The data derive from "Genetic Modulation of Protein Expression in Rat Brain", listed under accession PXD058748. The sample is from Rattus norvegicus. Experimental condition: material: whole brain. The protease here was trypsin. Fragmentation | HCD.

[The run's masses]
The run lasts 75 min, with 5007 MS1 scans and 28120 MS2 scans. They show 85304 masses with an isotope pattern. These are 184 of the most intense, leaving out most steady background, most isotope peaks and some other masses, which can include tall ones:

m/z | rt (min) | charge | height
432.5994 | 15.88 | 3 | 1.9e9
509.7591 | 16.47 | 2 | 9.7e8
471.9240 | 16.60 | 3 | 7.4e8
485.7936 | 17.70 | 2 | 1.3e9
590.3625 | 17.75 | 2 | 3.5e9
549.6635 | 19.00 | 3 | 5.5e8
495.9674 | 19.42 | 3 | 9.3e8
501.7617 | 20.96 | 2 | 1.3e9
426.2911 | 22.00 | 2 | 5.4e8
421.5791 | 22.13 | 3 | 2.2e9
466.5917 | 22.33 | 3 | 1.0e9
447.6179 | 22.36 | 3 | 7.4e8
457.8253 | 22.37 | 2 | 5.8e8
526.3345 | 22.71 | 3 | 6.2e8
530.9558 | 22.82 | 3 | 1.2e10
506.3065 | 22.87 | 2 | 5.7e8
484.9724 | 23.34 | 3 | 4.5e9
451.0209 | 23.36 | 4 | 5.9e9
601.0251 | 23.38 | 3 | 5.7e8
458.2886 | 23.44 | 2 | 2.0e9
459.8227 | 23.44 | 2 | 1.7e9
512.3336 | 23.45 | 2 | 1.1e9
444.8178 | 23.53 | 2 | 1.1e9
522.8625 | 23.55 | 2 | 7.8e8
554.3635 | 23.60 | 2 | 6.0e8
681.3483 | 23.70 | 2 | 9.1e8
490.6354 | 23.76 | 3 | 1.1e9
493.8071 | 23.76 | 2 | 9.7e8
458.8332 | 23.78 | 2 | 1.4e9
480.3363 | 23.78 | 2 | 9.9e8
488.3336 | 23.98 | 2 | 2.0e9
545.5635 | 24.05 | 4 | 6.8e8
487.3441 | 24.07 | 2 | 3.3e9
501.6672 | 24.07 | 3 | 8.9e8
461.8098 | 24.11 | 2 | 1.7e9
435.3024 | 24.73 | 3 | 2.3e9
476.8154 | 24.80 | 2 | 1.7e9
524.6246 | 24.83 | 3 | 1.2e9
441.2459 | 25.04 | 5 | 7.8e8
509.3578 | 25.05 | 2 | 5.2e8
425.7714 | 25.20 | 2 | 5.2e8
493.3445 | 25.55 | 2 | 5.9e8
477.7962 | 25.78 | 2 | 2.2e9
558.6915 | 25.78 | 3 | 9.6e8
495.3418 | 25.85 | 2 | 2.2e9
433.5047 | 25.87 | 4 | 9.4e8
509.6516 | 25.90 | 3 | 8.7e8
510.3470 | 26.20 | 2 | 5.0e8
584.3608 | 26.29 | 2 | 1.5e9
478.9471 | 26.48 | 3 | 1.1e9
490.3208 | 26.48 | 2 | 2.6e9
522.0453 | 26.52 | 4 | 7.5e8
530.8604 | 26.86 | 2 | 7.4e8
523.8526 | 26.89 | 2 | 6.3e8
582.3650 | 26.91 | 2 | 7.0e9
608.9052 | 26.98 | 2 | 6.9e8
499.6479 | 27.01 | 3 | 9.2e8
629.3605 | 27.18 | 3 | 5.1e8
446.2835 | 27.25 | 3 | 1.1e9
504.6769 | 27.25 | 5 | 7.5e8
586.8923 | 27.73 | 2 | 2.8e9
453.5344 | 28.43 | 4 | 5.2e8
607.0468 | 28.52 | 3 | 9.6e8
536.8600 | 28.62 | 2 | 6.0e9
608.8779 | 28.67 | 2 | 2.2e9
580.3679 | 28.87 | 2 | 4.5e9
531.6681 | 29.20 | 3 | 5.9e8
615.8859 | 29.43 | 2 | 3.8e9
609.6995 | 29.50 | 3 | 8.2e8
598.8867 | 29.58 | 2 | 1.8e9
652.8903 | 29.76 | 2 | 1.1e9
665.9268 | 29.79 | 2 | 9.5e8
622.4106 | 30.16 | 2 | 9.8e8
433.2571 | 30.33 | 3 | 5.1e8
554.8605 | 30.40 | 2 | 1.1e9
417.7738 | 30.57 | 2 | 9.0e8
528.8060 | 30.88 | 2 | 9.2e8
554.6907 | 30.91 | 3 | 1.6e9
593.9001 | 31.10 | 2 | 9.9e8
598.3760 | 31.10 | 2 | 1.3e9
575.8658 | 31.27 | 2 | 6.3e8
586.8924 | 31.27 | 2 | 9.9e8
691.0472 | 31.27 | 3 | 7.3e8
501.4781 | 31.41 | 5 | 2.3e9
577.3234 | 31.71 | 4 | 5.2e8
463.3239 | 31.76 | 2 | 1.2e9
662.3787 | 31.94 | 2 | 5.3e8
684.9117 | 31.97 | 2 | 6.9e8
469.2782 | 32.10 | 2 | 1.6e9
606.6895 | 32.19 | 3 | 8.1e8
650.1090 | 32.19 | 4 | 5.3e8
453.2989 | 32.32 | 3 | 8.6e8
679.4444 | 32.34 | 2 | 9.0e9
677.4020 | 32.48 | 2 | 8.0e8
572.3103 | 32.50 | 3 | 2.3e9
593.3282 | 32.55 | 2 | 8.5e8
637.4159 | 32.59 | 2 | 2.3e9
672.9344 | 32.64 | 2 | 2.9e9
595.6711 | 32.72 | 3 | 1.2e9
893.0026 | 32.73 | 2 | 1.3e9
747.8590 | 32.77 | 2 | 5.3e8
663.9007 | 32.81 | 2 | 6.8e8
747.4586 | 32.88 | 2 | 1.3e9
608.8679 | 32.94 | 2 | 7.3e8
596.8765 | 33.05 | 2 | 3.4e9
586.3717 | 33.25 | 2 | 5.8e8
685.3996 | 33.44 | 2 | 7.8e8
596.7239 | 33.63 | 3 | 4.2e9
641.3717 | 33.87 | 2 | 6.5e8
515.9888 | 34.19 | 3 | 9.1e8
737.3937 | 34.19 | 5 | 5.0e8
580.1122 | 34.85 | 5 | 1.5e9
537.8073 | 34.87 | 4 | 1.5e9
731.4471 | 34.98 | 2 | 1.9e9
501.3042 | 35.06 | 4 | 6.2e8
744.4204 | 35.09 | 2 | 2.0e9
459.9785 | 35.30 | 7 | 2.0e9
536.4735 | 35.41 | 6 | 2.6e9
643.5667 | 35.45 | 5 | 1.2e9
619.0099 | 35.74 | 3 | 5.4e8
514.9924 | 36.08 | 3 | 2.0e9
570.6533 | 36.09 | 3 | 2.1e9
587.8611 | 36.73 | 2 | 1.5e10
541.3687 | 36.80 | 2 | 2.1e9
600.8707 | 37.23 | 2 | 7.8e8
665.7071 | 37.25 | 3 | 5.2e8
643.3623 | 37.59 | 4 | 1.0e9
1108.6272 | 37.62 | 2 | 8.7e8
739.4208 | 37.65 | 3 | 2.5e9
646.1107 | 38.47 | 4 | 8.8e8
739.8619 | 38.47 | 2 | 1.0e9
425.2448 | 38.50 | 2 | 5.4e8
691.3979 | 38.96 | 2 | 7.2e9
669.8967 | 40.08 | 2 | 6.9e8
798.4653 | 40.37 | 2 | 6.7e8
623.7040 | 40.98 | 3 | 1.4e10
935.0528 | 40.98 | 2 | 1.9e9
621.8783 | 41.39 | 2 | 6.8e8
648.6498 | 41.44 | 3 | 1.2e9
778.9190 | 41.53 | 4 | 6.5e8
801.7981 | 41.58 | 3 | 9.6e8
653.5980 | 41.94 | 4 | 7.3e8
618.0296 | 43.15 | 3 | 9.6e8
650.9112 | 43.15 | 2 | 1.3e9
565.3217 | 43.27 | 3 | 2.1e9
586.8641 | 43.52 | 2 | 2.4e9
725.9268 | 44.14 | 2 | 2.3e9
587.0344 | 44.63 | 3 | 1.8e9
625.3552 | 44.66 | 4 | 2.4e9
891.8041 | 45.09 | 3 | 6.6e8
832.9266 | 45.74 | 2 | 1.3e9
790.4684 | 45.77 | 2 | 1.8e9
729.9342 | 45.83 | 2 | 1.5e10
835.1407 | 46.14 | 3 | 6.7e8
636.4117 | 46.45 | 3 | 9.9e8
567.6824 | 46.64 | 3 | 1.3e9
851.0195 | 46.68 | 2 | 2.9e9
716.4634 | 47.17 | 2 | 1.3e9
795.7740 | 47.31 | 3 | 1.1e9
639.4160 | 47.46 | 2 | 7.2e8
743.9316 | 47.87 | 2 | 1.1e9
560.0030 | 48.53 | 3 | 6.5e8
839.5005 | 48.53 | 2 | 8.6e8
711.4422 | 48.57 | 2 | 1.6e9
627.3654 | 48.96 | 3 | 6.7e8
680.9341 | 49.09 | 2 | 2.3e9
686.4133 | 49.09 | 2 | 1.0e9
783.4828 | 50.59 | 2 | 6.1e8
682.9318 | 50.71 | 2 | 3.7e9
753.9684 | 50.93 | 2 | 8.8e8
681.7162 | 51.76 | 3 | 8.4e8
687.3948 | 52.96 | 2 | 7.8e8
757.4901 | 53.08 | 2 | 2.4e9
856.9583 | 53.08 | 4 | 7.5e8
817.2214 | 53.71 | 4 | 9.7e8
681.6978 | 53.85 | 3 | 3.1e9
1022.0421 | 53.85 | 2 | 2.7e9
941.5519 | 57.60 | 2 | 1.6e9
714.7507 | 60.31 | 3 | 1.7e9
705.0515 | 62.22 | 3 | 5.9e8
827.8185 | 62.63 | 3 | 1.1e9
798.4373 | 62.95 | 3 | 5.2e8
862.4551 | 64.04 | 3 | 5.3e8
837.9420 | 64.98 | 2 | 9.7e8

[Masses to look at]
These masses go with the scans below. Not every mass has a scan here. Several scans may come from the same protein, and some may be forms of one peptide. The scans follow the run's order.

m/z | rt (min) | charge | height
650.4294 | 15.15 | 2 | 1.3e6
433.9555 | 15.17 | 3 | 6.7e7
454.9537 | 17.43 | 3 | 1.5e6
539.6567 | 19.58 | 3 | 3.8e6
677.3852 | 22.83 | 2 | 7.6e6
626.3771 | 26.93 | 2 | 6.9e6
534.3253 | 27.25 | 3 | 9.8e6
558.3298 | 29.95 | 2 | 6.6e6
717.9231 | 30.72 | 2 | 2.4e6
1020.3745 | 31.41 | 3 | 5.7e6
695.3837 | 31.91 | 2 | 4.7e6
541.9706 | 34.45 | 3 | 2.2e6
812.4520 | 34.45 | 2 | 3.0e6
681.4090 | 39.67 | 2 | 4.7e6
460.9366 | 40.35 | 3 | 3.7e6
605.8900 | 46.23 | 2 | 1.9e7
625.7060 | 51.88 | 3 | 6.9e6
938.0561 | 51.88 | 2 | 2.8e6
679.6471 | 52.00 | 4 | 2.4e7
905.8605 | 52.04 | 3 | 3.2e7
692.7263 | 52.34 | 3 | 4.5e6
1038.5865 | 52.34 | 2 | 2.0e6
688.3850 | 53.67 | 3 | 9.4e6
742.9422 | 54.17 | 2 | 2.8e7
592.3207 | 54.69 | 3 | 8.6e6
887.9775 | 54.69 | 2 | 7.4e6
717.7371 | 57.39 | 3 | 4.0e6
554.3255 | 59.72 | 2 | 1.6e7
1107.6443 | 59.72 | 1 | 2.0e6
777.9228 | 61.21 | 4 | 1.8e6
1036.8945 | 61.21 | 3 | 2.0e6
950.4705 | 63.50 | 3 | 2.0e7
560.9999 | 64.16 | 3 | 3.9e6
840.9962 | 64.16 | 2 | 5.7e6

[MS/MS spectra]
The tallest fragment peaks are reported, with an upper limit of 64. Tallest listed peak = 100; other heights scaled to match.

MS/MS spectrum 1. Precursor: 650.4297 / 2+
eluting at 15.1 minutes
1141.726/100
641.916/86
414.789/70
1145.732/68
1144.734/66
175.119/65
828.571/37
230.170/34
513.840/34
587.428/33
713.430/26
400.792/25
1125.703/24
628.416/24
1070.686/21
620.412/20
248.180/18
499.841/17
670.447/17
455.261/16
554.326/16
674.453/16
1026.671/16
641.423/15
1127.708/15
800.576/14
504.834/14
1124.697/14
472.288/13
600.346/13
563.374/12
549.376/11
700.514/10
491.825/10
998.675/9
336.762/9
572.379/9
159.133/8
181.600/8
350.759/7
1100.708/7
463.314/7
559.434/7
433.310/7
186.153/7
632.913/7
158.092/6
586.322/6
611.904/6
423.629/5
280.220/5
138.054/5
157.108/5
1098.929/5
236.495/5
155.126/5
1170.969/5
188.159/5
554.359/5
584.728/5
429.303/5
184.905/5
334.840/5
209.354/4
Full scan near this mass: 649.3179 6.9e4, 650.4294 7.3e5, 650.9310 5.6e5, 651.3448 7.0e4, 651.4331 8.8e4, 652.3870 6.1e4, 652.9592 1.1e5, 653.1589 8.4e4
Fragment annotation: 175.119 y1 | 472.288 y4 | 600.346 y5 | 713.430 y6 | 587.428 b1 | 700.514 b2 | 828.571 b3 | 463.314 b4^2 | 1026.671 b5 | 513.840 b5^2 | 563.374 b6^2 | 157.108 y1-18 | 158.092 y1-17 | 455.261 y4-17 | 504.834 b5-18^2 | 559.434 a1 | 800.576 a3 | 998.675 a5 | 641.423 parent-18^2 | 641.916 parent-17^2 | 230.170 whole tag
Candidate sequences:
* [TMT6plex]-K[TMT6plex]LQPTVR | probable, 95%

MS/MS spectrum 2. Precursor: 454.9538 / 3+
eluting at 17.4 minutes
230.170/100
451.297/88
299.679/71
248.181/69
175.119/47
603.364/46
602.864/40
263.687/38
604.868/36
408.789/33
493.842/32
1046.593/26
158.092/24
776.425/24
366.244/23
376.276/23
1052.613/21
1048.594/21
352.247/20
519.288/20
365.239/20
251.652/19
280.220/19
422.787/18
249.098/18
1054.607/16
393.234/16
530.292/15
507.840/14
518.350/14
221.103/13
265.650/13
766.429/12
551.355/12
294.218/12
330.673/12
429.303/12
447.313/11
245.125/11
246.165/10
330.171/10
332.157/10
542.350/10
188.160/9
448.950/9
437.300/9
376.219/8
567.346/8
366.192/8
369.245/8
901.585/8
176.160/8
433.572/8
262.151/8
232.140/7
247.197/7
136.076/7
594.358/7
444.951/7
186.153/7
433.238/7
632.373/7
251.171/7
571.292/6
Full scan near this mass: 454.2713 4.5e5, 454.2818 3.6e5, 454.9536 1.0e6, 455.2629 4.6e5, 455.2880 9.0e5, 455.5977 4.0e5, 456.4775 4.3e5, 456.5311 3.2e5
Fragment annotation: 175.119 y1 | 262.151 y2 | 519.288 y5 | 632.373 y6 | 776.425 y8 | 294.218 b1^2 | 366.244 b3^2 | 422.787 b4^2 | 901.585 b5 | 451.297 b5^2 | 507.840 b6^2 | 551.355 b7^2 | 158.092 y1-17 | 245.125 y2-17 | 332.157 y3-17 | 542.350 b7-18^2 | 448.950 parent-18^3 | 230.170 whole tag
Candidate sequences:
* [TMT6plex]-K[TMT6plex]GSLGISSR | secure, 99%

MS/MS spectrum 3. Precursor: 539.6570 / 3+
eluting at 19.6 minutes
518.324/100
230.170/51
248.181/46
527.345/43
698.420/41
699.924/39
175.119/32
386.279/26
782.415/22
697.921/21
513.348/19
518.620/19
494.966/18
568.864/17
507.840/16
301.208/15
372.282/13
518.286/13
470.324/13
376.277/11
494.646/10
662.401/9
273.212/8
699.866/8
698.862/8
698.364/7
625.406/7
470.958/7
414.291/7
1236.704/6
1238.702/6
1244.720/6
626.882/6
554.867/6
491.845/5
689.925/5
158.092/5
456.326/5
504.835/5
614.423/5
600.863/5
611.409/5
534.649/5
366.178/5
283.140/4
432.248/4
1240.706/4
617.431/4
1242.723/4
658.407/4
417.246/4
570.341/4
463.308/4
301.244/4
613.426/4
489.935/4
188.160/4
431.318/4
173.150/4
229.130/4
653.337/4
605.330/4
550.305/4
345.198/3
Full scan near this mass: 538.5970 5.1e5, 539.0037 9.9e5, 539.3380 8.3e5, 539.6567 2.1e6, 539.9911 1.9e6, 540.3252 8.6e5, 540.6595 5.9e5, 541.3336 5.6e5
Fragment annotation: 175.119 y1 | 417.246 y3 | 301.208 b1 | 414.291 b2 | 386.279 b3^2 | 470.324 b5^2 | 527.345 b6^2 | 600.863 b7^2 | 158.092 y1-17 | 366.178 y6-18^2 | 782.415 y7-64 | 273.212 a1 | 518.324 parent-64^3 | 283.140 int PAN | 230.170 whole tag
Candidate sequences:
* [TMT6plex]-ALK[TMT6plex]PANM[Oxidation]LER | secure, 99%

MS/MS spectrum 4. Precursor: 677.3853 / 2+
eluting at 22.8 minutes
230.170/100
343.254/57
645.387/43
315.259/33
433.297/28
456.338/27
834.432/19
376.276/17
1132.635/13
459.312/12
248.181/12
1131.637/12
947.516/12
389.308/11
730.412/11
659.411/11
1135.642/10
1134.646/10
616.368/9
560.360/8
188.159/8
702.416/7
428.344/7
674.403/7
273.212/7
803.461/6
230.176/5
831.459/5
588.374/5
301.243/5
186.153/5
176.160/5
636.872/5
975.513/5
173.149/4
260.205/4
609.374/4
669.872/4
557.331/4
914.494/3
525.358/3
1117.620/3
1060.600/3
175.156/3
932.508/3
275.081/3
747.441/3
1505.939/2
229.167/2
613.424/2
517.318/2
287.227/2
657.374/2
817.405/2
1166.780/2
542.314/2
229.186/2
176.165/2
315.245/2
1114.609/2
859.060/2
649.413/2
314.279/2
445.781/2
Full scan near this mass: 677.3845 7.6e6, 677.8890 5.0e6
Fragment annotation: 376.276 y1 | 343.254 b1 | 456.338 b2 | 616.368 b3 | 730.412 b4 | 831.459 b5 | 459.312 y2-64 | 560.360 y3-64 | 674.403 y4-64 | 834.432 y5-64 | 947.516 y6-64 | 914.494 b6-64 | 315.259 a1 | 428.344 a2 | 588.374 a3 | 702.416 a4 | 803.461 a5 | 645.387 parent-64^2 | 230.170 whole tag
Candidate sequences:
* [TMT6plex]-LIC[Carbamidomethyl]NTM[Oxidation]K[TMT6plex] | secure, 98%

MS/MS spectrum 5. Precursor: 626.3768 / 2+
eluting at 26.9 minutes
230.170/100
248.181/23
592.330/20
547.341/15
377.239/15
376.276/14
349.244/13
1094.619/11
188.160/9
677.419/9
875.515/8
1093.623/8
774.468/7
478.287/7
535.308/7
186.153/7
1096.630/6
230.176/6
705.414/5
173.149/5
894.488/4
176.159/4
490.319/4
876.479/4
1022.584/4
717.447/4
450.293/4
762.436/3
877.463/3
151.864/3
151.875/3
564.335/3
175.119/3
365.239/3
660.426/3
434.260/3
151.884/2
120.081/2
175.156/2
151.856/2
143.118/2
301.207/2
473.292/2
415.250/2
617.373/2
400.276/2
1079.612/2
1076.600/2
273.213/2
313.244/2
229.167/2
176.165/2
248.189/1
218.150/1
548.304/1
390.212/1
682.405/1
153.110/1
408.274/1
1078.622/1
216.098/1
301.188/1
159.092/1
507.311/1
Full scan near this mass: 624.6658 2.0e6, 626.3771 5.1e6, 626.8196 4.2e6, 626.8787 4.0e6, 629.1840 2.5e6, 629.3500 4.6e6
Fragment annotation: 376.276 y1 | 490.319 y2 | 547.341 y3 | 660.426 y4 | 717.447 y5 | 774.468 y6 | 875.515 y7 | 377.239 b1 | 478.287 b2 | 535.308 b3 | 592.330 b4 | 705.414 b5 | 762.436 b6 | 876.479 b7 | 473.292 y2-17 | 349.244 a1 | 450.293 a2 | 507.311 a3 | 564.335 a4 | 677.419 a5 | 617.373 parent-18^2 | 216.098 int TGG | 120.081 immonium F | 230.170 whole tag
Candidate sequences:
* [TMT6plex]-FTGGIGNK[TMT6plex] | secure, 99%

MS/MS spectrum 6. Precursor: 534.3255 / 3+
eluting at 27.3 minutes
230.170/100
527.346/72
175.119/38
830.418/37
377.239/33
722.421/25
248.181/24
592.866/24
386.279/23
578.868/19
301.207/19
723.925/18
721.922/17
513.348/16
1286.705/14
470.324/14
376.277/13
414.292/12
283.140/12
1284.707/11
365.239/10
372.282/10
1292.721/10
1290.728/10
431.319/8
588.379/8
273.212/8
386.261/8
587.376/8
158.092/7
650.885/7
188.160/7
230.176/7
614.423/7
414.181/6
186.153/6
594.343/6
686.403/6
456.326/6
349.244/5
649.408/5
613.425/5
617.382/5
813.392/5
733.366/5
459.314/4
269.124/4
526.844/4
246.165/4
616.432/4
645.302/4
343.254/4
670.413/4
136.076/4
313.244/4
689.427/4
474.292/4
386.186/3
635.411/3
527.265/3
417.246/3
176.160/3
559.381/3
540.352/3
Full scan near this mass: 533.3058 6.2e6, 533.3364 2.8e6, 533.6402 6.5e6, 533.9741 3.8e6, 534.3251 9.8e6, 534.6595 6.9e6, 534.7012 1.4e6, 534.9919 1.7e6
Against scan 3, the neutral mass is about 15.99 Da lighter. Recurring here: that scan's b1, b2, b3^2, b5^2, b6^2, y1 and y3. Shifted by that mass, divided by the ion's charge: scan 3's b7^2 to 592.866.
Fragment annotation: 175.119 y1 | 417.246 y3 | 733.366 y6 | 830.418 y7 | 594.343 y8^2 | 650.885 y9^2 | 301.207 b1 | 414.292 b2 | 386.279 b3^2 | 470.324 b5^2 | 527.346 b6^2 | 592.866 b7^2 | 649.408 b8^2 | 158.092 y1-17 | 645.302 y5-17 | 813.392 y7-17 | 273.212 a1 | 283.140 int PAN | 414.181 int PANM | 527.265 int PANML | 230.170 whole tag
Candidate sequences:
* [TMT6plex]-ALK[TMT6plex]PANMLER | secure, 99%

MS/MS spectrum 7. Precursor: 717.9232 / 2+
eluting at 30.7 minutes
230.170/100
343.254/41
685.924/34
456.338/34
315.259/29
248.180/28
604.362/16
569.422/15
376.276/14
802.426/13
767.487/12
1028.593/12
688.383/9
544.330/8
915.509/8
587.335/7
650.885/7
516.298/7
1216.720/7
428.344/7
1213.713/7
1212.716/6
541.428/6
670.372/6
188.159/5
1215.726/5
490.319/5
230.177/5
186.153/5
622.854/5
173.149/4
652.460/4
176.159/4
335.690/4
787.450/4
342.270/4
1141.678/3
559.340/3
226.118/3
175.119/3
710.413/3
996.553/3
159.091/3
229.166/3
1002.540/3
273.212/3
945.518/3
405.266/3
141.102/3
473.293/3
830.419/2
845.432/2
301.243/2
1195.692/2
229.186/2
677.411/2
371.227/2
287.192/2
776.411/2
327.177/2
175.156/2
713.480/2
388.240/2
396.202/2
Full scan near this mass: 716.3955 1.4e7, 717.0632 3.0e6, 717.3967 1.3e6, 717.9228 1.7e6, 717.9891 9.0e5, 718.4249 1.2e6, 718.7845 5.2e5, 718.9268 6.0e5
Fragment annotation: 376.276 y1 | 490.319 y2 | 604.362 y3 | 343.254 b1 | 456.338 b2 | 569.422 b3 | 473.293 y2-17 | 587.335 y3-17 | 802.426 y5-64 | 915.509 y6-64 | 1028.593 y7-64 | 652.460 b4-64 | 767.487 b5-64 | 315.259 a1 | 428.344 a2 | 541.428 a3 | 685.924 parent-64^2 | 230.170 whole tag
Candidate sequences:
* [TMT6plex]-ILLM[Oxidation]DNNK[TMT6plex] | favoured, 75%
* other | outside chance, 25%

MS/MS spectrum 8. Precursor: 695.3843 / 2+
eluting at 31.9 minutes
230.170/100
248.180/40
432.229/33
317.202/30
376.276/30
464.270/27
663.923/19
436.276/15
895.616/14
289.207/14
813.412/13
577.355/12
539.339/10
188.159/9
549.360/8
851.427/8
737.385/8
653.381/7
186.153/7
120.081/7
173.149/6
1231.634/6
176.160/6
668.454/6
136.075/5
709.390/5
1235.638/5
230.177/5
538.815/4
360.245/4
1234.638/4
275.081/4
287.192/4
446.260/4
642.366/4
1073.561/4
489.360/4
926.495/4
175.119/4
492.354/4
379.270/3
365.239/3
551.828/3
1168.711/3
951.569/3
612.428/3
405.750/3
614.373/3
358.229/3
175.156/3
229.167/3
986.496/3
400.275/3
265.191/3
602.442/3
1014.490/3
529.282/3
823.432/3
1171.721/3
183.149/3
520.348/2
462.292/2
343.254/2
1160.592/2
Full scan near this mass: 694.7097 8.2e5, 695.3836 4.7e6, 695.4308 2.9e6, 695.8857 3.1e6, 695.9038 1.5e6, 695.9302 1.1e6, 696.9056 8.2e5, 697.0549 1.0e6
Fragment annotation: 376.276 y1 | 539.339 y2 | 653.381 y3 | 813.412 y4 | 926.495 y5 | 1073.561 y6 | 317.202 b1 | 464.270 b2 | 577.355 b3 | 737.385 b4 | 851.427 b5 | 1014.490 b6 | 446.260 b2-18 | 289.207 a1 | 436.276 a2 | 549.360 a3 | 709.390 a4 | 823.432 a5 | 986.496 a6 | 120.081 immonium F | 136.075 immonium Y | 230.170 whole tag
Candidate sequences:
* [TMT6plex]-SFIC[Carbamidomethyl]NYK[TMT6plex] | secure, 99%

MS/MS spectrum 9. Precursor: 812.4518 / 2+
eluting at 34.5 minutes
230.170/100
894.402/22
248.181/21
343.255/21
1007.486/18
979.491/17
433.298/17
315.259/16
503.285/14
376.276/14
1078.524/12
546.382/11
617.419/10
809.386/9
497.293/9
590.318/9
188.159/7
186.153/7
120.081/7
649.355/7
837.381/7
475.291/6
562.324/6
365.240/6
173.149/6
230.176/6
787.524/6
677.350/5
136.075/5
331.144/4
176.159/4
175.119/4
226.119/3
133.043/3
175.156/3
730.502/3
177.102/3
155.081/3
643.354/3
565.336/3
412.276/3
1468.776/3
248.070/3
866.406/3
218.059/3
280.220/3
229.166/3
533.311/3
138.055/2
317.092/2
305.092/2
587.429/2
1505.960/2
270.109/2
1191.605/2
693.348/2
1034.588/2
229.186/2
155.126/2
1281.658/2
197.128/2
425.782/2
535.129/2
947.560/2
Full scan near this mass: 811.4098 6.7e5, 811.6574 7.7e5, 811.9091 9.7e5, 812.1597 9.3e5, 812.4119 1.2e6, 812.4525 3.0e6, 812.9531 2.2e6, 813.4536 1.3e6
Fragment annotation: 376.276 y1 | 433.298 y2 | 546.382 y3 | 617.419 y4 | 730.502 y5 | 787.524 y6 | 947.560 y7 | 1034.588 y8 | 1281.658 y10 | 343.255 b1 | 503.285 b2 | 590.318 b3 | 677.350 b4 | 837.381 b5 | 894.402 b6 | 1007.486 b7 | 1078.524 b8 | 1191.605 b9 | 315.259 a1 | 475.291 a2 | 562.324 a3 | 649.355 a4 | 809.386 a5 | 866.406 a6 | 979.491 a7 | 218.059 int C[Carbamidomethyl]G | 248.070 int C[Carbamidomethyl]S | 305.092 int SC[Carbamidomethyl]G | 331.144 int C[Carbamidomethyl]GL | 133.043 immonium C(cam) | 230.170 whole tag
Candidate sequences:
* [TMT6plex]-LC[Carbamidomethyl]SSC[Carbamidomethyl]GLALGK[TMT6plex] | secure, 99%

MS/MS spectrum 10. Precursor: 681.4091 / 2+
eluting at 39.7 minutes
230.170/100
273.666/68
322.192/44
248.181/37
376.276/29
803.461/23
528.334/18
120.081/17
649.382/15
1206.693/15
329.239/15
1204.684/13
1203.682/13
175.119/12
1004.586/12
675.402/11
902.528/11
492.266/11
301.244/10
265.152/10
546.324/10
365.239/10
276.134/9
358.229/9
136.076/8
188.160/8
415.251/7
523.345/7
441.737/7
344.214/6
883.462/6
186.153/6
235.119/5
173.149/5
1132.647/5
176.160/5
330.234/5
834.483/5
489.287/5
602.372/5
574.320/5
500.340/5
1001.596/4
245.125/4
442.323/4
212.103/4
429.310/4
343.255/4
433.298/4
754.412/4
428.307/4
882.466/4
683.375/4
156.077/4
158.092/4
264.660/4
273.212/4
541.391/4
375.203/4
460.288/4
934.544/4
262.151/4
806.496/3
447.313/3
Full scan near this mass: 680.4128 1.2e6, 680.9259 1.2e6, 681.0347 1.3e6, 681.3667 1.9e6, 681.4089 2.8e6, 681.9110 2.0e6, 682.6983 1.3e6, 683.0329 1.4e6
Fragment annotation: 175.119 y1 | 262.151 y2 | 460.288 y4 | 344.214 y6^2 | 834.483 y7 | 1004.586 y9 | 358.229 b1 | 415.251 b2 | 528.334 b3 | 675.402 b4 | 803.461 b5 | 902.528 b6 | 1001.596 b7 | 158.092 y1-17 | 245.125 y2-17 | 330.234 a1 | 500.340 a3 | 375.203 int FQV | 120.081 immonium F | 230.170 whole tag
Candidate sequences:
* [TMT6plex]-QGIFQVVVSR | secure, 99%

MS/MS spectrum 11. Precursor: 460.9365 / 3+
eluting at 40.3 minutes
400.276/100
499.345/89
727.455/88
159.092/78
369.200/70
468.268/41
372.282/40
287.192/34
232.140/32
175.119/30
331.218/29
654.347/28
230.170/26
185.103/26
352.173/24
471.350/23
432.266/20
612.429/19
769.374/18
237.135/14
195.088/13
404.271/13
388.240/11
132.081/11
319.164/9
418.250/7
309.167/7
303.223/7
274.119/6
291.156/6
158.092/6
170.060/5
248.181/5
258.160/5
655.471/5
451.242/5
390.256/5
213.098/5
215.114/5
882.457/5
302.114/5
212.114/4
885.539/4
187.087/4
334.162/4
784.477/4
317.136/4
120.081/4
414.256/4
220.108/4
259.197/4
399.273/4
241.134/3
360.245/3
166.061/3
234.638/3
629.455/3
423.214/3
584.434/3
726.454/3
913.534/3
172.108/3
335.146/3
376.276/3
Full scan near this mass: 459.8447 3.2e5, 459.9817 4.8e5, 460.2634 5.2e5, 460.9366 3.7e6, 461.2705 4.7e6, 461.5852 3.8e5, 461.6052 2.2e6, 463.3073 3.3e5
Fragment annotation: 175.119 y1 | 232.140 y2 | 369.200 y3 | 185.103 y3^2 | 468.268 y4 | 234.638 y4^2 | 654.347 y5 | 769.374 y6 | 882.457 y7 | 287.192 b1 | 400.276 b2 | 499.345 b3 | 612.429 b4 | 727.455 b5 | 913.534 b6 | 158.092 y1-17 | 215.114 y2-17 | 352.173 y3-17 | 451.242 y4-17 | 319.164 y5-17^2 | 259.197 a1 | 372.282 a2 | 471.350 a3 | 584.434 a4 | 885.539 a6 | 195.088 int HG | 237.135 int VH | 274.119 int DW-28 | 302.114 int DW | 423.214 int WVH | 159.092 immonium W | 230.170 whole tag
Candidate sequences:
* [TMT6plex]-GLVLDWVHGR | secure, 99%

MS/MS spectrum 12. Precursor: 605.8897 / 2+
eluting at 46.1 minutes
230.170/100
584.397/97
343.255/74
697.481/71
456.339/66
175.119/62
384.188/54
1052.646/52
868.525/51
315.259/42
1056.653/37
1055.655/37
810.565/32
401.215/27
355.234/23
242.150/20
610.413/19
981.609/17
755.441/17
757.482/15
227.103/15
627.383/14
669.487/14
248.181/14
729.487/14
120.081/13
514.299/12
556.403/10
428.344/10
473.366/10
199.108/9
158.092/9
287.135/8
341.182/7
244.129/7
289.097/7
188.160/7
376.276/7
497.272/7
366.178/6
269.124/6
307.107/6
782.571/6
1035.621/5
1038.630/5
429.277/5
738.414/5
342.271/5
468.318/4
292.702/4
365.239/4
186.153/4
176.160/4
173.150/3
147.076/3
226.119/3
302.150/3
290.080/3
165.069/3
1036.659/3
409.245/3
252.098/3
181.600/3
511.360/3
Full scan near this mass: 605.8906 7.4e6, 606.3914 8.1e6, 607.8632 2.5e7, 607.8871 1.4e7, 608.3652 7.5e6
Fragment annotation: 175.119 y1 | 401.215 y3 | 514.299 y4 | 627.383 y5 | 755.441 y6 | 868.525 y7 | 343.255 b1 | 456.339 b2 | 584.397 b3 | 697.481 b4 | 810.565 b5 | 1036.659 b7 | 158.092 y1-17 | 287.135 y2-17 | 384.188 y3-17 | 497.272 y4-17 | 738.414 y6-17 | 315.259 a1 | 428.344 a2 | 556.403 a3 | 669.487 a4 | 782.571 a5 | 199.108 int PE-28 | 227.103 int PE | 242.150 int LQ | 355.234 int LQL | 468.318 int LQLL | 230.170 whole tag
Candidate sequences:
* [TMT6plex]-ILQLLPER | secure, 99%

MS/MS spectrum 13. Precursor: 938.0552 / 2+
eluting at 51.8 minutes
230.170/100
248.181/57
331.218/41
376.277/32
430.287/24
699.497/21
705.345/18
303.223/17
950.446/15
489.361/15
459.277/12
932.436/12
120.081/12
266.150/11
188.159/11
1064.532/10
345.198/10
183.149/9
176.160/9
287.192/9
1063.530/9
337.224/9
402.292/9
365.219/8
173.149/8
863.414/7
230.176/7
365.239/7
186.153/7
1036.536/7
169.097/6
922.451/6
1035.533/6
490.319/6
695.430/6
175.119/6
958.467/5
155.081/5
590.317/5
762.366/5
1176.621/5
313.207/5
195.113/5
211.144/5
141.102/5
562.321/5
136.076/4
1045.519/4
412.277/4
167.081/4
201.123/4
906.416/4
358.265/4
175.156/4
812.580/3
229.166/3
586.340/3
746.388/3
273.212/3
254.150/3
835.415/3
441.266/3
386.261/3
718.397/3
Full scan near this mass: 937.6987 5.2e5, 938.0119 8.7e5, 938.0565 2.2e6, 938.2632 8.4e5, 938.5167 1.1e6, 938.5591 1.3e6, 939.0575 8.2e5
Fragment annotation: 376.277 y1 | 489.361 y2 | 699.497 y4 | 812.580 y5 | 331.218 b1 | 459.277 b2 | 590.317 b3 | 705.345 b4 | 762.366 b5 | 863.414 b6 | 950.446 b7 | 1063.530 b8 | 1176.621 b9 | 358.265 y1-18 | 441.266 b2-18 | 932.436 b7-18 | 1045.519 b8-18 | 303.223 a1 | 562.321 a3 | 835.415 a6 | 922.451 a7 | 1035.533 a8 | 230.170 whole tag | 1036.536 a8+i | 1064.532 b8+i
Candidate sequences:
* [TMT6plex]-TQMDGTSLLPILK[TMT6plex] | secure, 99%

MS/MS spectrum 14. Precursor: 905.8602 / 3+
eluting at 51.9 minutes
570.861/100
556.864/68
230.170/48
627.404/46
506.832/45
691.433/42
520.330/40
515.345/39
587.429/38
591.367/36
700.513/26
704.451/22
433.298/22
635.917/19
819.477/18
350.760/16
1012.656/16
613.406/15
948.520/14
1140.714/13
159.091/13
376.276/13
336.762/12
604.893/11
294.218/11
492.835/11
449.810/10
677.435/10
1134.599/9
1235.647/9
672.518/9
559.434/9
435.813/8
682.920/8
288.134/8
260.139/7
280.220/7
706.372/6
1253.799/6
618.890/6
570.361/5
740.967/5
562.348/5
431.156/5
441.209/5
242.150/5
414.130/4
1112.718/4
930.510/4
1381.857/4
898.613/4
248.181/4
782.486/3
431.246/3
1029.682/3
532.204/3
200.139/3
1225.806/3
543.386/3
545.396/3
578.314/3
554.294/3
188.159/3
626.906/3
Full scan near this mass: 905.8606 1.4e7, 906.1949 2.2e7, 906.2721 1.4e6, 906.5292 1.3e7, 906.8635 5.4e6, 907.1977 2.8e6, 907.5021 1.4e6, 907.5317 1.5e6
Fragment annotation: 376.276 y1 | 433.298 y2 | 520.330 y3 | 591.367 y4 | 704.451 y5 | 819.477 y6 | 948.520 y7 | 1134.599 y8 | 1235.647 y9 | 587.429 b1 | 294.218 b1^2 | 700.513 b2 | 350.760 b2^2 | 898.613 b4 | 449.810 b4^2 | 1012.656 b5 | 506.832 b5^2 | 1140.714 b6 | 570.861 b6^2 | 1253.799 b7 | 627.404 b7^2 | 1381.857 b8 | 691.433 b8^2 | 740.967 b9^2 | 930.510 y7-18 | 562.348 b6-17^2 | 618.890 b7-17^2 | 682.920 b8-17^2 | 782.486 b10-18^2 | 559.434 a1 | 672.518 a2 | 1112.718 a6 | 1225.806 a7 | 242.150 int QL | 260.139 int TW-28 | 288.134 int TW | 431.156 int WED | 441.209 int PTNQ | 532.204 int TWED | 554.294 int PTNQL | 159.091 immonium W | 230.170 whole tag
Candidate sequences:
* [TMT6plex]-K[TMT6plex]LPTNQLQVTWEDLASGK[TMT6plex] | secure, 99%

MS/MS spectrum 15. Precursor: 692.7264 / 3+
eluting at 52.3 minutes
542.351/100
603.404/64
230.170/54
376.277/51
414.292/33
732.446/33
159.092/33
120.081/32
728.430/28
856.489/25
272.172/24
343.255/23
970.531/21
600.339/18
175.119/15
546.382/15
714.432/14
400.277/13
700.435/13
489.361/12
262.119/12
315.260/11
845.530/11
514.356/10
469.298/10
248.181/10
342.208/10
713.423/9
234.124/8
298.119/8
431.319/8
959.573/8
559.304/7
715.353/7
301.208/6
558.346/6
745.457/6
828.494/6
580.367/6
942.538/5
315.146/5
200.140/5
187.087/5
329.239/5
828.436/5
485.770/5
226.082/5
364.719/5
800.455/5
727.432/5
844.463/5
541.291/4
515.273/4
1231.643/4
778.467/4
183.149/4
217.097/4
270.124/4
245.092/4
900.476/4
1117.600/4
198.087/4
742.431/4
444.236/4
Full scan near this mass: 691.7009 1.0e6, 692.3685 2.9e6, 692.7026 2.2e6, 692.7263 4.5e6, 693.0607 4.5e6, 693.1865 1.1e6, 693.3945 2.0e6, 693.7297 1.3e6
Fragment annotation: 376.277 y1 | 489.361 y2 | 546.382 y3 | 603.404 y4 | 732.446 y5 | 845.530 y6 | 959.573 y7 | 343.255 b1 | 414.292 b2 | 542.351 b3 | 728.430 b4 | 856.489 b5 | 970.531 b6 | 1117.600 b7 | 1231.643 b8 | 714.432 y5-18 | 942.538 y7-17 | 315.260 a1 | 514.356 a3 | 700.435 a4 | 828.494 a5 | 234.124 int NF-28 | 262.119 int NF | 315.146 int QW | 120.081 immonium F | 159.092 immonium W | 230.170 whole tag
Candidate sequences:
* [TMT6plex]-IAQWQNFNLEGGLK[TMT6plex] | secure, 99%

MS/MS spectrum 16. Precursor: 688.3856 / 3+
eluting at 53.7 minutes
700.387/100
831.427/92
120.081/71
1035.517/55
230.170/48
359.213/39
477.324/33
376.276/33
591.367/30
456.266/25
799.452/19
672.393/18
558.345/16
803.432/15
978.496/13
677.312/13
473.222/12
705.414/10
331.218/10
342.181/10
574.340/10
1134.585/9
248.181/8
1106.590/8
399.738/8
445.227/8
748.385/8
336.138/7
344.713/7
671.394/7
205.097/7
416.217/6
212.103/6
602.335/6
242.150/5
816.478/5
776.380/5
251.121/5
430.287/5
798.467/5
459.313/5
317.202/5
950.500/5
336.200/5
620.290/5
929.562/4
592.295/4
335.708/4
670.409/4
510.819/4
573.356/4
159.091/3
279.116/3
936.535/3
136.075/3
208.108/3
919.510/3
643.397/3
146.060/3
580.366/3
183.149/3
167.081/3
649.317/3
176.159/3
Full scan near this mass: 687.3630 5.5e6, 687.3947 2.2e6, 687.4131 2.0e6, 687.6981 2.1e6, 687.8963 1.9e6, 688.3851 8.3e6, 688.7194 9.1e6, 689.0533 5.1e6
Fragment annotation: 376.276 y1 | 477.324 y2 | 591.367 y3 | 344.713 y4^2 | 816.478 y5 | 929.562 y6 | 359.213 b1 | 456.266 b2 | 700.387 b4 | 831.427 b5 | 978.496 b6 | 1035.517 b7 | 1134.585 b8 | 459.313 y2-18 | 573.356 y3-18 | 574.340 y3-17 | 670.409 y4-18 | 671.394 y4-17 | 335.708 y4-18^2 | 336.200 y4-17^2 | 798.467 y5-18 | 799.452 y5-17 | 399.738 y5-18^2 | 331.218 a1 | 672.393 a4 | 803.432 a5 | 950.500 a6 | 1106.590 a8 | 205.097 int FG | 212.103 int PN | 242.150 int LQ | 251.121 int FM-28 | 279.116 int FM | 336.138 int MFG | 342.181 int PPF | 473.222 int PPFM | 620.290 int PPFMF | 677.312 int PPFMFG | 120.081 immonium F | 230.170 whole tag
Candidate sequences:
* [TMT6plex]-EPPFMFGVLQPNTK[TMT6plex] | secure, 99%

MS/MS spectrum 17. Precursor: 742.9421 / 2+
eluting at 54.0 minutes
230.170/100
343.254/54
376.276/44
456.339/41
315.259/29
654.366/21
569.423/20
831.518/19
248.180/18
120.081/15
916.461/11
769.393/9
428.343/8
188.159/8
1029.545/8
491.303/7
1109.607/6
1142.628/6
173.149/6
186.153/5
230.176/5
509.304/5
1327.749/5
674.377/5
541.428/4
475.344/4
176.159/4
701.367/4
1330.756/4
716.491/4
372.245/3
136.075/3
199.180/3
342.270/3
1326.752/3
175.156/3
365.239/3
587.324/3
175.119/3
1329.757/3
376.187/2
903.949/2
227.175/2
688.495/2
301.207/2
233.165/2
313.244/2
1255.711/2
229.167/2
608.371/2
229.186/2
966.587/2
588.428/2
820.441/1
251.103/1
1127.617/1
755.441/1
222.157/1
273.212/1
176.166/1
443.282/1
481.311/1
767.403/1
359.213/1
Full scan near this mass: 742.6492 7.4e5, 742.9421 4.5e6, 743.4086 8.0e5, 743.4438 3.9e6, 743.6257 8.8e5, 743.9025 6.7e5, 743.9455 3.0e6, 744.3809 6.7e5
Fragment annotation: 376.276 y1 | 491.303 y2 | 654.366 y3 | 769.393 y4 | 916.461 y5 | 1029.545 y6 | 1142.628 y7 | 343.254 b1 | 456.339 b2 | 569.423 b3 | 716.491 b4 | 831.518 b5 | 1109.607 b7 | 315.259 a1 | 428.343 a2 | 541.428 a3 | 688.495 a4 | 199.180 int LL-28 | 227.175 int LL | 376.187 int LFD | 120.081 immonium F | 136.075 immonium Y | 230.170 whole tag
Candidate sequences:
* [TMT6plex]-LLLFDYDK[TMT6plex] | secure, 99%

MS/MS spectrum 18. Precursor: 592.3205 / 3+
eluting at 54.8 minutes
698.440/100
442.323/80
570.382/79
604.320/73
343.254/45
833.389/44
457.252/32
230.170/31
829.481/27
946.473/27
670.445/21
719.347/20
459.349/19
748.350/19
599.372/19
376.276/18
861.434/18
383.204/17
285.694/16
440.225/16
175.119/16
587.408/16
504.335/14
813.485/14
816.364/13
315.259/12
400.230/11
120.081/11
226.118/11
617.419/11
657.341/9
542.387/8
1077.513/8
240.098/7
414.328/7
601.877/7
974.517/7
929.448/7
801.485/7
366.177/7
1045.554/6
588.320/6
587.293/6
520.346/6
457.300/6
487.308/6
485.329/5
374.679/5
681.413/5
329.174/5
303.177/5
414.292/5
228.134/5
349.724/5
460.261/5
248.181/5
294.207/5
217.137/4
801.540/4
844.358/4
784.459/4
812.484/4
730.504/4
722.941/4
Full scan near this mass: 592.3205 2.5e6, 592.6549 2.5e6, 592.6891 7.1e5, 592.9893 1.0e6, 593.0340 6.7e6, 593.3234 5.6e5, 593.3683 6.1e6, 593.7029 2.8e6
Fragment annotation: 175.119 y1 | 303.177 y2 | 400.230 y3 | 457.252 y4 | 604.320 y5 | 719.347 y6 | 833.389 y7 | 946.473 y8 | 1077.513 y9 | 343.254 b1 | 442.323 b2 | 570.382 b3 | 698.440 b4 | 829.481 b5 | 383.204 y3-17 | 440.225 y4-17 | 587.293 y5-17 | 816.364 y7-17 | 929.448 y8-17 | 681.413 b4-17 | 315.259 a1 | 414.328 a2 | 542.387 a3 | 670.445 a4 | 801.485 a5 | 226.118 int PQ | 228.134 int VQ | 120.081 immonium F | 230.170 whole tag
Candidate sequences:
* [TMT6plex]-LVQQMLNDFGPQR | secure, 99%

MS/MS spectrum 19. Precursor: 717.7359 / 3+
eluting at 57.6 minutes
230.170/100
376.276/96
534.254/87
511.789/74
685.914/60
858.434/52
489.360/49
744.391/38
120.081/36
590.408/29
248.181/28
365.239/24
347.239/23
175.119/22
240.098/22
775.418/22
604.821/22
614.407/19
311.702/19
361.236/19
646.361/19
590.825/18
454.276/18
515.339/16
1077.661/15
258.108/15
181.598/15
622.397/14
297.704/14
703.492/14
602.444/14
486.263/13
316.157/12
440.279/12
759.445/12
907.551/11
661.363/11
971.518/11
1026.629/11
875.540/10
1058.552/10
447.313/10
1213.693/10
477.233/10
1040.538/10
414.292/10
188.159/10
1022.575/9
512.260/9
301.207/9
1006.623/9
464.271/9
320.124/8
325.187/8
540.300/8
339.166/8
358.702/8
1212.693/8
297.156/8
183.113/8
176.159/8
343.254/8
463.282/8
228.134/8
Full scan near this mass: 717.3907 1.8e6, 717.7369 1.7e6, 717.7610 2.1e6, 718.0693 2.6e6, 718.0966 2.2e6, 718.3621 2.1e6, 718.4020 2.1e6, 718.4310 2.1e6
Fragment annotation: 376.276 y1 | 489.360 y2 | 590.408 y3 | 703.492 y4 | 875.540 y6 | 477.233 b2 | 534.254 b3 | 744.391 b5 | 858.434 b6 | 971.518 b7 | 1058.552 b8 | 1040.538 b8-18 | 320.124 int FGD | 325.187 int PLN | 120.081 immonium F | 230.170 whole tag
Candidate sequences:
* [TMT6plex]-SC[Carbamidomethyl]GPLNLSAFGDLTIK[TMT6plex] | secure, 99%

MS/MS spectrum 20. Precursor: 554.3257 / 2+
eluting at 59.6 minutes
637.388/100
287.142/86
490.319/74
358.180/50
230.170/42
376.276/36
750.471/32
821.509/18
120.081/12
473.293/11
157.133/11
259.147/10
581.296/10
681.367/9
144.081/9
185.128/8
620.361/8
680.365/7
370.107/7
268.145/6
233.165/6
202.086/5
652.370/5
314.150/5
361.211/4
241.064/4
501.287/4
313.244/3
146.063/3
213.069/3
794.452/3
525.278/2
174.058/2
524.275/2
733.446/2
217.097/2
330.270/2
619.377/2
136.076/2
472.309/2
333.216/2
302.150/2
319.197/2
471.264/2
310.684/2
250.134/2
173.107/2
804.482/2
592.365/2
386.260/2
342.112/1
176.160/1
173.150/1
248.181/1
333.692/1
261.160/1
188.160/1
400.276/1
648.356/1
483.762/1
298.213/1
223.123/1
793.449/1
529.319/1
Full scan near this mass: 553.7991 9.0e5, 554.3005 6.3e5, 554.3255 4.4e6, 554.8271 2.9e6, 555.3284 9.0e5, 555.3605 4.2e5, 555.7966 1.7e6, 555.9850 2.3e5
Fragment annotation: 376.276 y1 | 490.319 y2 | 637.388 y3 | 750.471 y4 | 821.509 y5 | 174.058 b1 | 287.142 b2 | 358.180 b3 | 471.264 b4 | 472.309 y2-18 | 473.293 y2-17 | 619.377 y3-18 | 620.361 y3-17 | 733.446 y4-17 | 804.482 y5-17 | 146.063 a1 | 259.147 a2 | 157.133 int IA-28 | 185.128 int IA | 233.165 int LF-28 | 261.160 int LF | 298.213 int IAL | 120.081 immonium F | 230.170 whole tag
Candidate sequences:
* [Acetyl]-MIALFNK[TMT6plex] | secure, 99%

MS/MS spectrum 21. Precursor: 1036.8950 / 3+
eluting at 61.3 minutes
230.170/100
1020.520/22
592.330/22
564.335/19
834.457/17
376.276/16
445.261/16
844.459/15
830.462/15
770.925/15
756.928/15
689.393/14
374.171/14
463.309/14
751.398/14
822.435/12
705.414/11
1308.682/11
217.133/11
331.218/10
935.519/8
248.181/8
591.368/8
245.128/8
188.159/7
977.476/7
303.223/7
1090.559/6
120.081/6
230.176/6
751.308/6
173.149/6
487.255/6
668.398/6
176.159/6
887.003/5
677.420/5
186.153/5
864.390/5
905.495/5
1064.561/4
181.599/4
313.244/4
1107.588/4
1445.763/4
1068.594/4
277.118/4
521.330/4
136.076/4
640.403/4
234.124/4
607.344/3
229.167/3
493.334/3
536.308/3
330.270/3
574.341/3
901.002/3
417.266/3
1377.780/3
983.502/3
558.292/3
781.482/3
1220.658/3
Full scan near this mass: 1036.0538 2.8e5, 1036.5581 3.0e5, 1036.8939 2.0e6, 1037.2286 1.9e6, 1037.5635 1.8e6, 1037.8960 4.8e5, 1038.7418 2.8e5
Fragment annotation: 376.276 y1 | 463.309 y2 | 591.368 y3 | 751.398 y4 | 822.435 y5 | 935.519 y6 | 1064.561 y7 | 1308.682 y9 | 331.218 b1 | 445.261 b2 | 592.330 b3 | 705.414 b4 | 834.457 b5 | 905.495 b6 | 1020.520 b7 | 1377.780 b8 | 689.393 b8^2 | 770.925 b9^2 | 844.459 b10^2 | 901.002 b11^2 | 574.341 y3-17 | 303.223 a1 | 417.266 a2 | 564.335 a3 | 677.420 a4 | 217.133 int PF-28 | 245.128 int PF | 277.118 int FE | 374.171 int PFE | 487.255 int LPFE | 493.334 int K[TMT6plex]Y-28 | 521.330 int K[TMT6plex]Y | 558.292 int PFELA | 668.398 int K[TMT6plex]YF | 781.482 int K[TMT6plex]YFL | 120.081 immonium F | 136.076 immonium Y | 230.170 whole tag
Candidate sequences:
* [TMT6plex]-TNFIEADK[TMT6plex]YFLPFELAC[Carbamidomethyl]QSK[TMT6plex] | secure, 99%

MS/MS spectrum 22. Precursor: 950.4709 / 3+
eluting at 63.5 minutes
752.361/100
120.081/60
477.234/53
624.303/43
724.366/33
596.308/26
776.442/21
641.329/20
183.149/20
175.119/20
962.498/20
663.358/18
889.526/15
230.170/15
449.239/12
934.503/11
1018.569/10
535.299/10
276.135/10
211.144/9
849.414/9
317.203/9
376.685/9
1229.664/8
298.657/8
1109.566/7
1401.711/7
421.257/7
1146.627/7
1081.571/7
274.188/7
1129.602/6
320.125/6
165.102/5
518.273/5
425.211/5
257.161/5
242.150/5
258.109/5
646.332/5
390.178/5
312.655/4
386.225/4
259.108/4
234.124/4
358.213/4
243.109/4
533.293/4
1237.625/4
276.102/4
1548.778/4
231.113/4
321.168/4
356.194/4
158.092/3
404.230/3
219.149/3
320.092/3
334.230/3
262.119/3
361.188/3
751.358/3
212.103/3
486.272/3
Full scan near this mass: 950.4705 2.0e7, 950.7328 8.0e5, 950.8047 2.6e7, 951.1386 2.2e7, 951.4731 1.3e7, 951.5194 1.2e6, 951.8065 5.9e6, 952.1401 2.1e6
Fragment annotation: 175.119 y1 | 274.188 y2 | 421.257 y3 | 535.299 y4 | 663.358 y5 | 776.442 y6 | 889.526 y7 | 1018.569 y8 | 1146.627 y9 | 317.203 b1 | 477.234 b2 | 624.303 b3 | 752.361 b4 | 849.414 b5 | 962.498 b6 | 1109.566 b7 | 1237.625 b8 | 158.092 y1-17 | 257.161 y2-17 | 404.230 y3-17 | 518.273 y4-17 | 646.332 y5-17 | 1129.602 y9-17 | 1229.664 y10-64 | 1401.711 y12-64 | 1548.778 y13-64 | 449.239 a2 | 596.308 a3 | 724.366 a4 | 934.503 a6 | 1081.571 a7 | 183.149 int PL-28 | 211.144 int PL | 234.124 int NF-28 | 242.150 int IQ | 243.109 int QN | 258.109 int QE | 262.119 int NF | 276.102 int M[Oxidation]Q | 276.135 int FQ | 320.092 int GDM[Oxidation] | 320.125 int FGD | 356.194 int IQN | 358.213 int PLF | 361.188 int NFV | 390.178 int QNF | 486.272 int FQPL | 120.081 immonium F | 230.170 whole tag
Candidate sequences:
* [TMT6plex]-SC[Carbamidomethyl]FQPLFQFGDM[Oxidation]QEIIQNFVR | secure, 99%

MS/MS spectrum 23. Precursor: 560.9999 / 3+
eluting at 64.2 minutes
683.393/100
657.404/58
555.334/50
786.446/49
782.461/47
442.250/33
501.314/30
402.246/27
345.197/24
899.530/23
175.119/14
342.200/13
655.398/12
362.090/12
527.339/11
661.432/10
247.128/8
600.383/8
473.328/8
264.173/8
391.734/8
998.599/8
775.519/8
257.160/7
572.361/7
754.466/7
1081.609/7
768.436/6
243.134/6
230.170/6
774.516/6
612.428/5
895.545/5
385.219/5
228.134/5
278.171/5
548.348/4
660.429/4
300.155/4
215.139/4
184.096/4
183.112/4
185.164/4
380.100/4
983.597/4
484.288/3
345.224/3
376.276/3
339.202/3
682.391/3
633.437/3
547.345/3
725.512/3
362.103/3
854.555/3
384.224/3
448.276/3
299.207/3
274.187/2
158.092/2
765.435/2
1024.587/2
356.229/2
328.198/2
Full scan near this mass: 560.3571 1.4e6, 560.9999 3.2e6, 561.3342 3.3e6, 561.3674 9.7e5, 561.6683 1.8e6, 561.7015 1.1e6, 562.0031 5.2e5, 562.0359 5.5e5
Fragment annotation: 175.119 y1 | 274.187 y2 | 345.224 y3 | 402.246 y4 | 501.314 y5 | 600.383 y6 | 657.404 y7 | 786.446 y8 | 899.530 y9 | 998.599 y10 | 345.197 b1 | 442.250 b2 | 555.334 b3 | 683.393 b4 | 782.461 b5 | 895.545 b6 | 1024.587 b7 | 1081.609 b8 | 158.092 y1-17 | 257.160 y2-17 | 328.198 y3-17 | 385.219 y4-17 | 484.288 y5-17 | 768.436 y8-18 | 765.435 b5-17 | 527.339 a3 | 655.398 a4 | 754.466 a5 | 215.139 int LE-28 | 228.134 int QV | 243.134 int LE | 300.155 int LEG | 339.202 int PLQ | 342.200 int VLE | 230.170 whole tag
Candidate sequences:
* [TMT6plex]-DPLQVLEGVVGAVR | secure, 99%
Probably mixed in: [TMT6plex]-GIVLLEELLPK[TMT6plex], 3+, precursor 561.37. Ions: 376.276 y1 | 473.328 y2 | 612.428 b4 | 725.512 b5 | 854.555 b6 | 983.597 b7

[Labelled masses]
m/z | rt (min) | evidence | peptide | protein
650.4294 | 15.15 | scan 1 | [TMT6plex]-K[TMT6plex]LQPTVR | Mapk9 (or a close relative)
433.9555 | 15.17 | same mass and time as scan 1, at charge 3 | [TMT6plex]-K[TMT6plex]LQPTVR | Mapk9 (or a close relative)
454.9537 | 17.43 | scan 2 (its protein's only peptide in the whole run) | [TMT6plex]-K[TMT6plex]GSLGISSR | Arhgef1 (rests on one peptide)
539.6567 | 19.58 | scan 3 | [TMT6plex]-ALK[TMT6plex]PANM[Oxidation]LER | Naa15
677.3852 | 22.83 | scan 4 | [TMT6plex]-LIC[Carbamidomethyl]NTM[Oxidation]K[TMT6plex] | Ralgapa1
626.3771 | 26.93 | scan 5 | [TMT6plex]-FTGGIGNK[TMT6plex] | Gad2
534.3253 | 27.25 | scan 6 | [TMT6plex]-ALK[TMT6plex]PANMLER | Naa15
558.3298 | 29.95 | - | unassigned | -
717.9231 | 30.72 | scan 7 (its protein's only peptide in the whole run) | [TMT6plex]-ILLM[Oxidation]DNNK[TMT6plex] (uncertain) | Lrrtm2, if the peptide is right (rests on one peptide)
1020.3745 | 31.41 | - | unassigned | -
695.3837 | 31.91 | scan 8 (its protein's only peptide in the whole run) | [TMT6plex]-SFIC[Carbamidomethyl]NYK[TMT6plex] | Atxn3 (rests on one peptide)
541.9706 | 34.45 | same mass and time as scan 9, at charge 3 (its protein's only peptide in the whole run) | [TMT6plex]-LC[Carbamidomethyl]SSC[Carbamidomethyl]GLALGK[TMT6plex] | Limch1 (rests on one peptide)
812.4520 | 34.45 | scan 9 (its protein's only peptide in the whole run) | [TMT6plex]-LC[Carbamidomethyl]SSC[Carbamidomethyl]GLALGK[TMT6plex] | Limch1 (rests on one peptide)
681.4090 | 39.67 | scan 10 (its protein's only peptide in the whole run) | [TMT6plex]-QGIFQVVVSR | Sfxn3 (rests on one peptide)
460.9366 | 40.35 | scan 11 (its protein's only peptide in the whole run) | [TMT6plex]-GLVLDWVHGR | Wdr81 (rests on one peptide)
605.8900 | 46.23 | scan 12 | [TMT6plex]-ILQLLPER | Ralgapa1
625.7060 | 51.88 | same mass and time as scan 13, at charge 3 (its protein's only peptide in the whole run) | [TMT6plex]-TQMDGTSLLPILK[TMT6plex] | Gns (rests on one peptide)
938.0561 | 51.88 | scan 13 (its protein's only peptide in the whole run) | [TMT6plex]-TQMDGTSLLPILK[TMT6plex] | Gns (rests on one peptide)
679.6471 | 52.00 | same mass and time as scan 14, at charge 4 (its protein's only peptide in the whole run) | [TMT6plex]-K[TMT6plex]LPTNQLQVTWEDLASGK[TMT6plex] | Txnrd2 (rests on one peptide)
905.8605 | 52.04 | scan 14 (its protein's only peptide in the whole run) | [TMT6plex]-K[TMT6plex]LPTNQLQVTWEDLASGK[TMT6plex] | Txnrd2 (rests on one peptide)
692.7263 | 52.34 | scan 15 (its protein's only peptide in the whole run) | [TMT6plex]-IAQWQNFNLEGGLK[TMT6plex] | A2m (rests on one peptide)
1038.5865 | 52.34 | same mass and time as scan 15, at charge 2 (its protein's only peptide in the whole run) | [TMT6plex]-IAQWQNFNLEGGLK[TMT6plex] | A2m (rests on one peptide)
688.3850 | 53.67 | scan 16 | [TMT6plex]-EPPFMFGVLQPNTK[TMT6plex] | Apmap
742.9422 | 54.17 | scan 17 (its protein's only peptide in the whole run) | [TMT6plex]-LLLFDYDK[TMT6plex] | Uba5 (rests on one peptide)
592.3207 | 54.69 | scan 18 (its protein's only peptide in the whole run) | [TMT6plex]-LVQQMLNDFGPQR | Urod (rests on one peptide)
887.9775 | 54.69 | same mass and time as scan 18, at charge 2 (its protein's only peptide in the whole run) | [TMT6plex]-LVQQMLNDFGPQR | Urod (rests on one peptide)
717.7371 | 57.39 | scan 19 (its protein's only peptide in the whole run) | [TMT6plex]-SC[Carbamidomethyl]GPLNLSAFGDLTIK[TMT6plex] | Mvb12a (rests on one peptide)
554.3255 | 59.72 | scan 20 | [Acetyl]-MIALFNK[TMT6plex] | Arl8a
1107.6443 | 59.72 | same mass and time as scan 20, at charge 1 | [Acetyl]-MIALFNK[TMT6plex] | Arl8a
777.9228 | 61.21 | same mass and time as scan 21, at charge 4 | [TMT6plex]-TNFIEADK[TMT6plex]YFLPFELAC[Carbamidomethyl]QSK[TMT6plex] | Arfgef1
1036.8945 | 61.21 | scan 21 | [TMT6plex]-TNFIEADK[TMT6plex]YFLPFELAC[Carbamidomethyl]QSK[TMT6plex] | Arfgef1
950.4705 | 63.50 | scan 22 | [TMT6plex]-SC[Carbamidomethyl]FQPLFQFGDM[Oxidation]QEIIQNFVR | Ndrg2
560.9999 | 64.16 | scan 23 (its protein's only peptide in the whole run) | [TMT6plex]-DPLQVLEGVVGAVR | Nbas (rests on one peptide)
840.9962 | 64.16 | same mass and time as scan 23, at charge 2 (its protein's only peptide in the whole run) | [TMT6plex]-DPLQVLEGVVGAVR | Nbas (rests on one peptide)

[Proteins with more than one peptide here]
- Scans 4 and 12: 2 peptides of Ral GTPase-activating protein subunit alpha-1 (Ralgapa1, O55007). These scans cover residues 91-98 and 1150-1156 of its 2035 residues.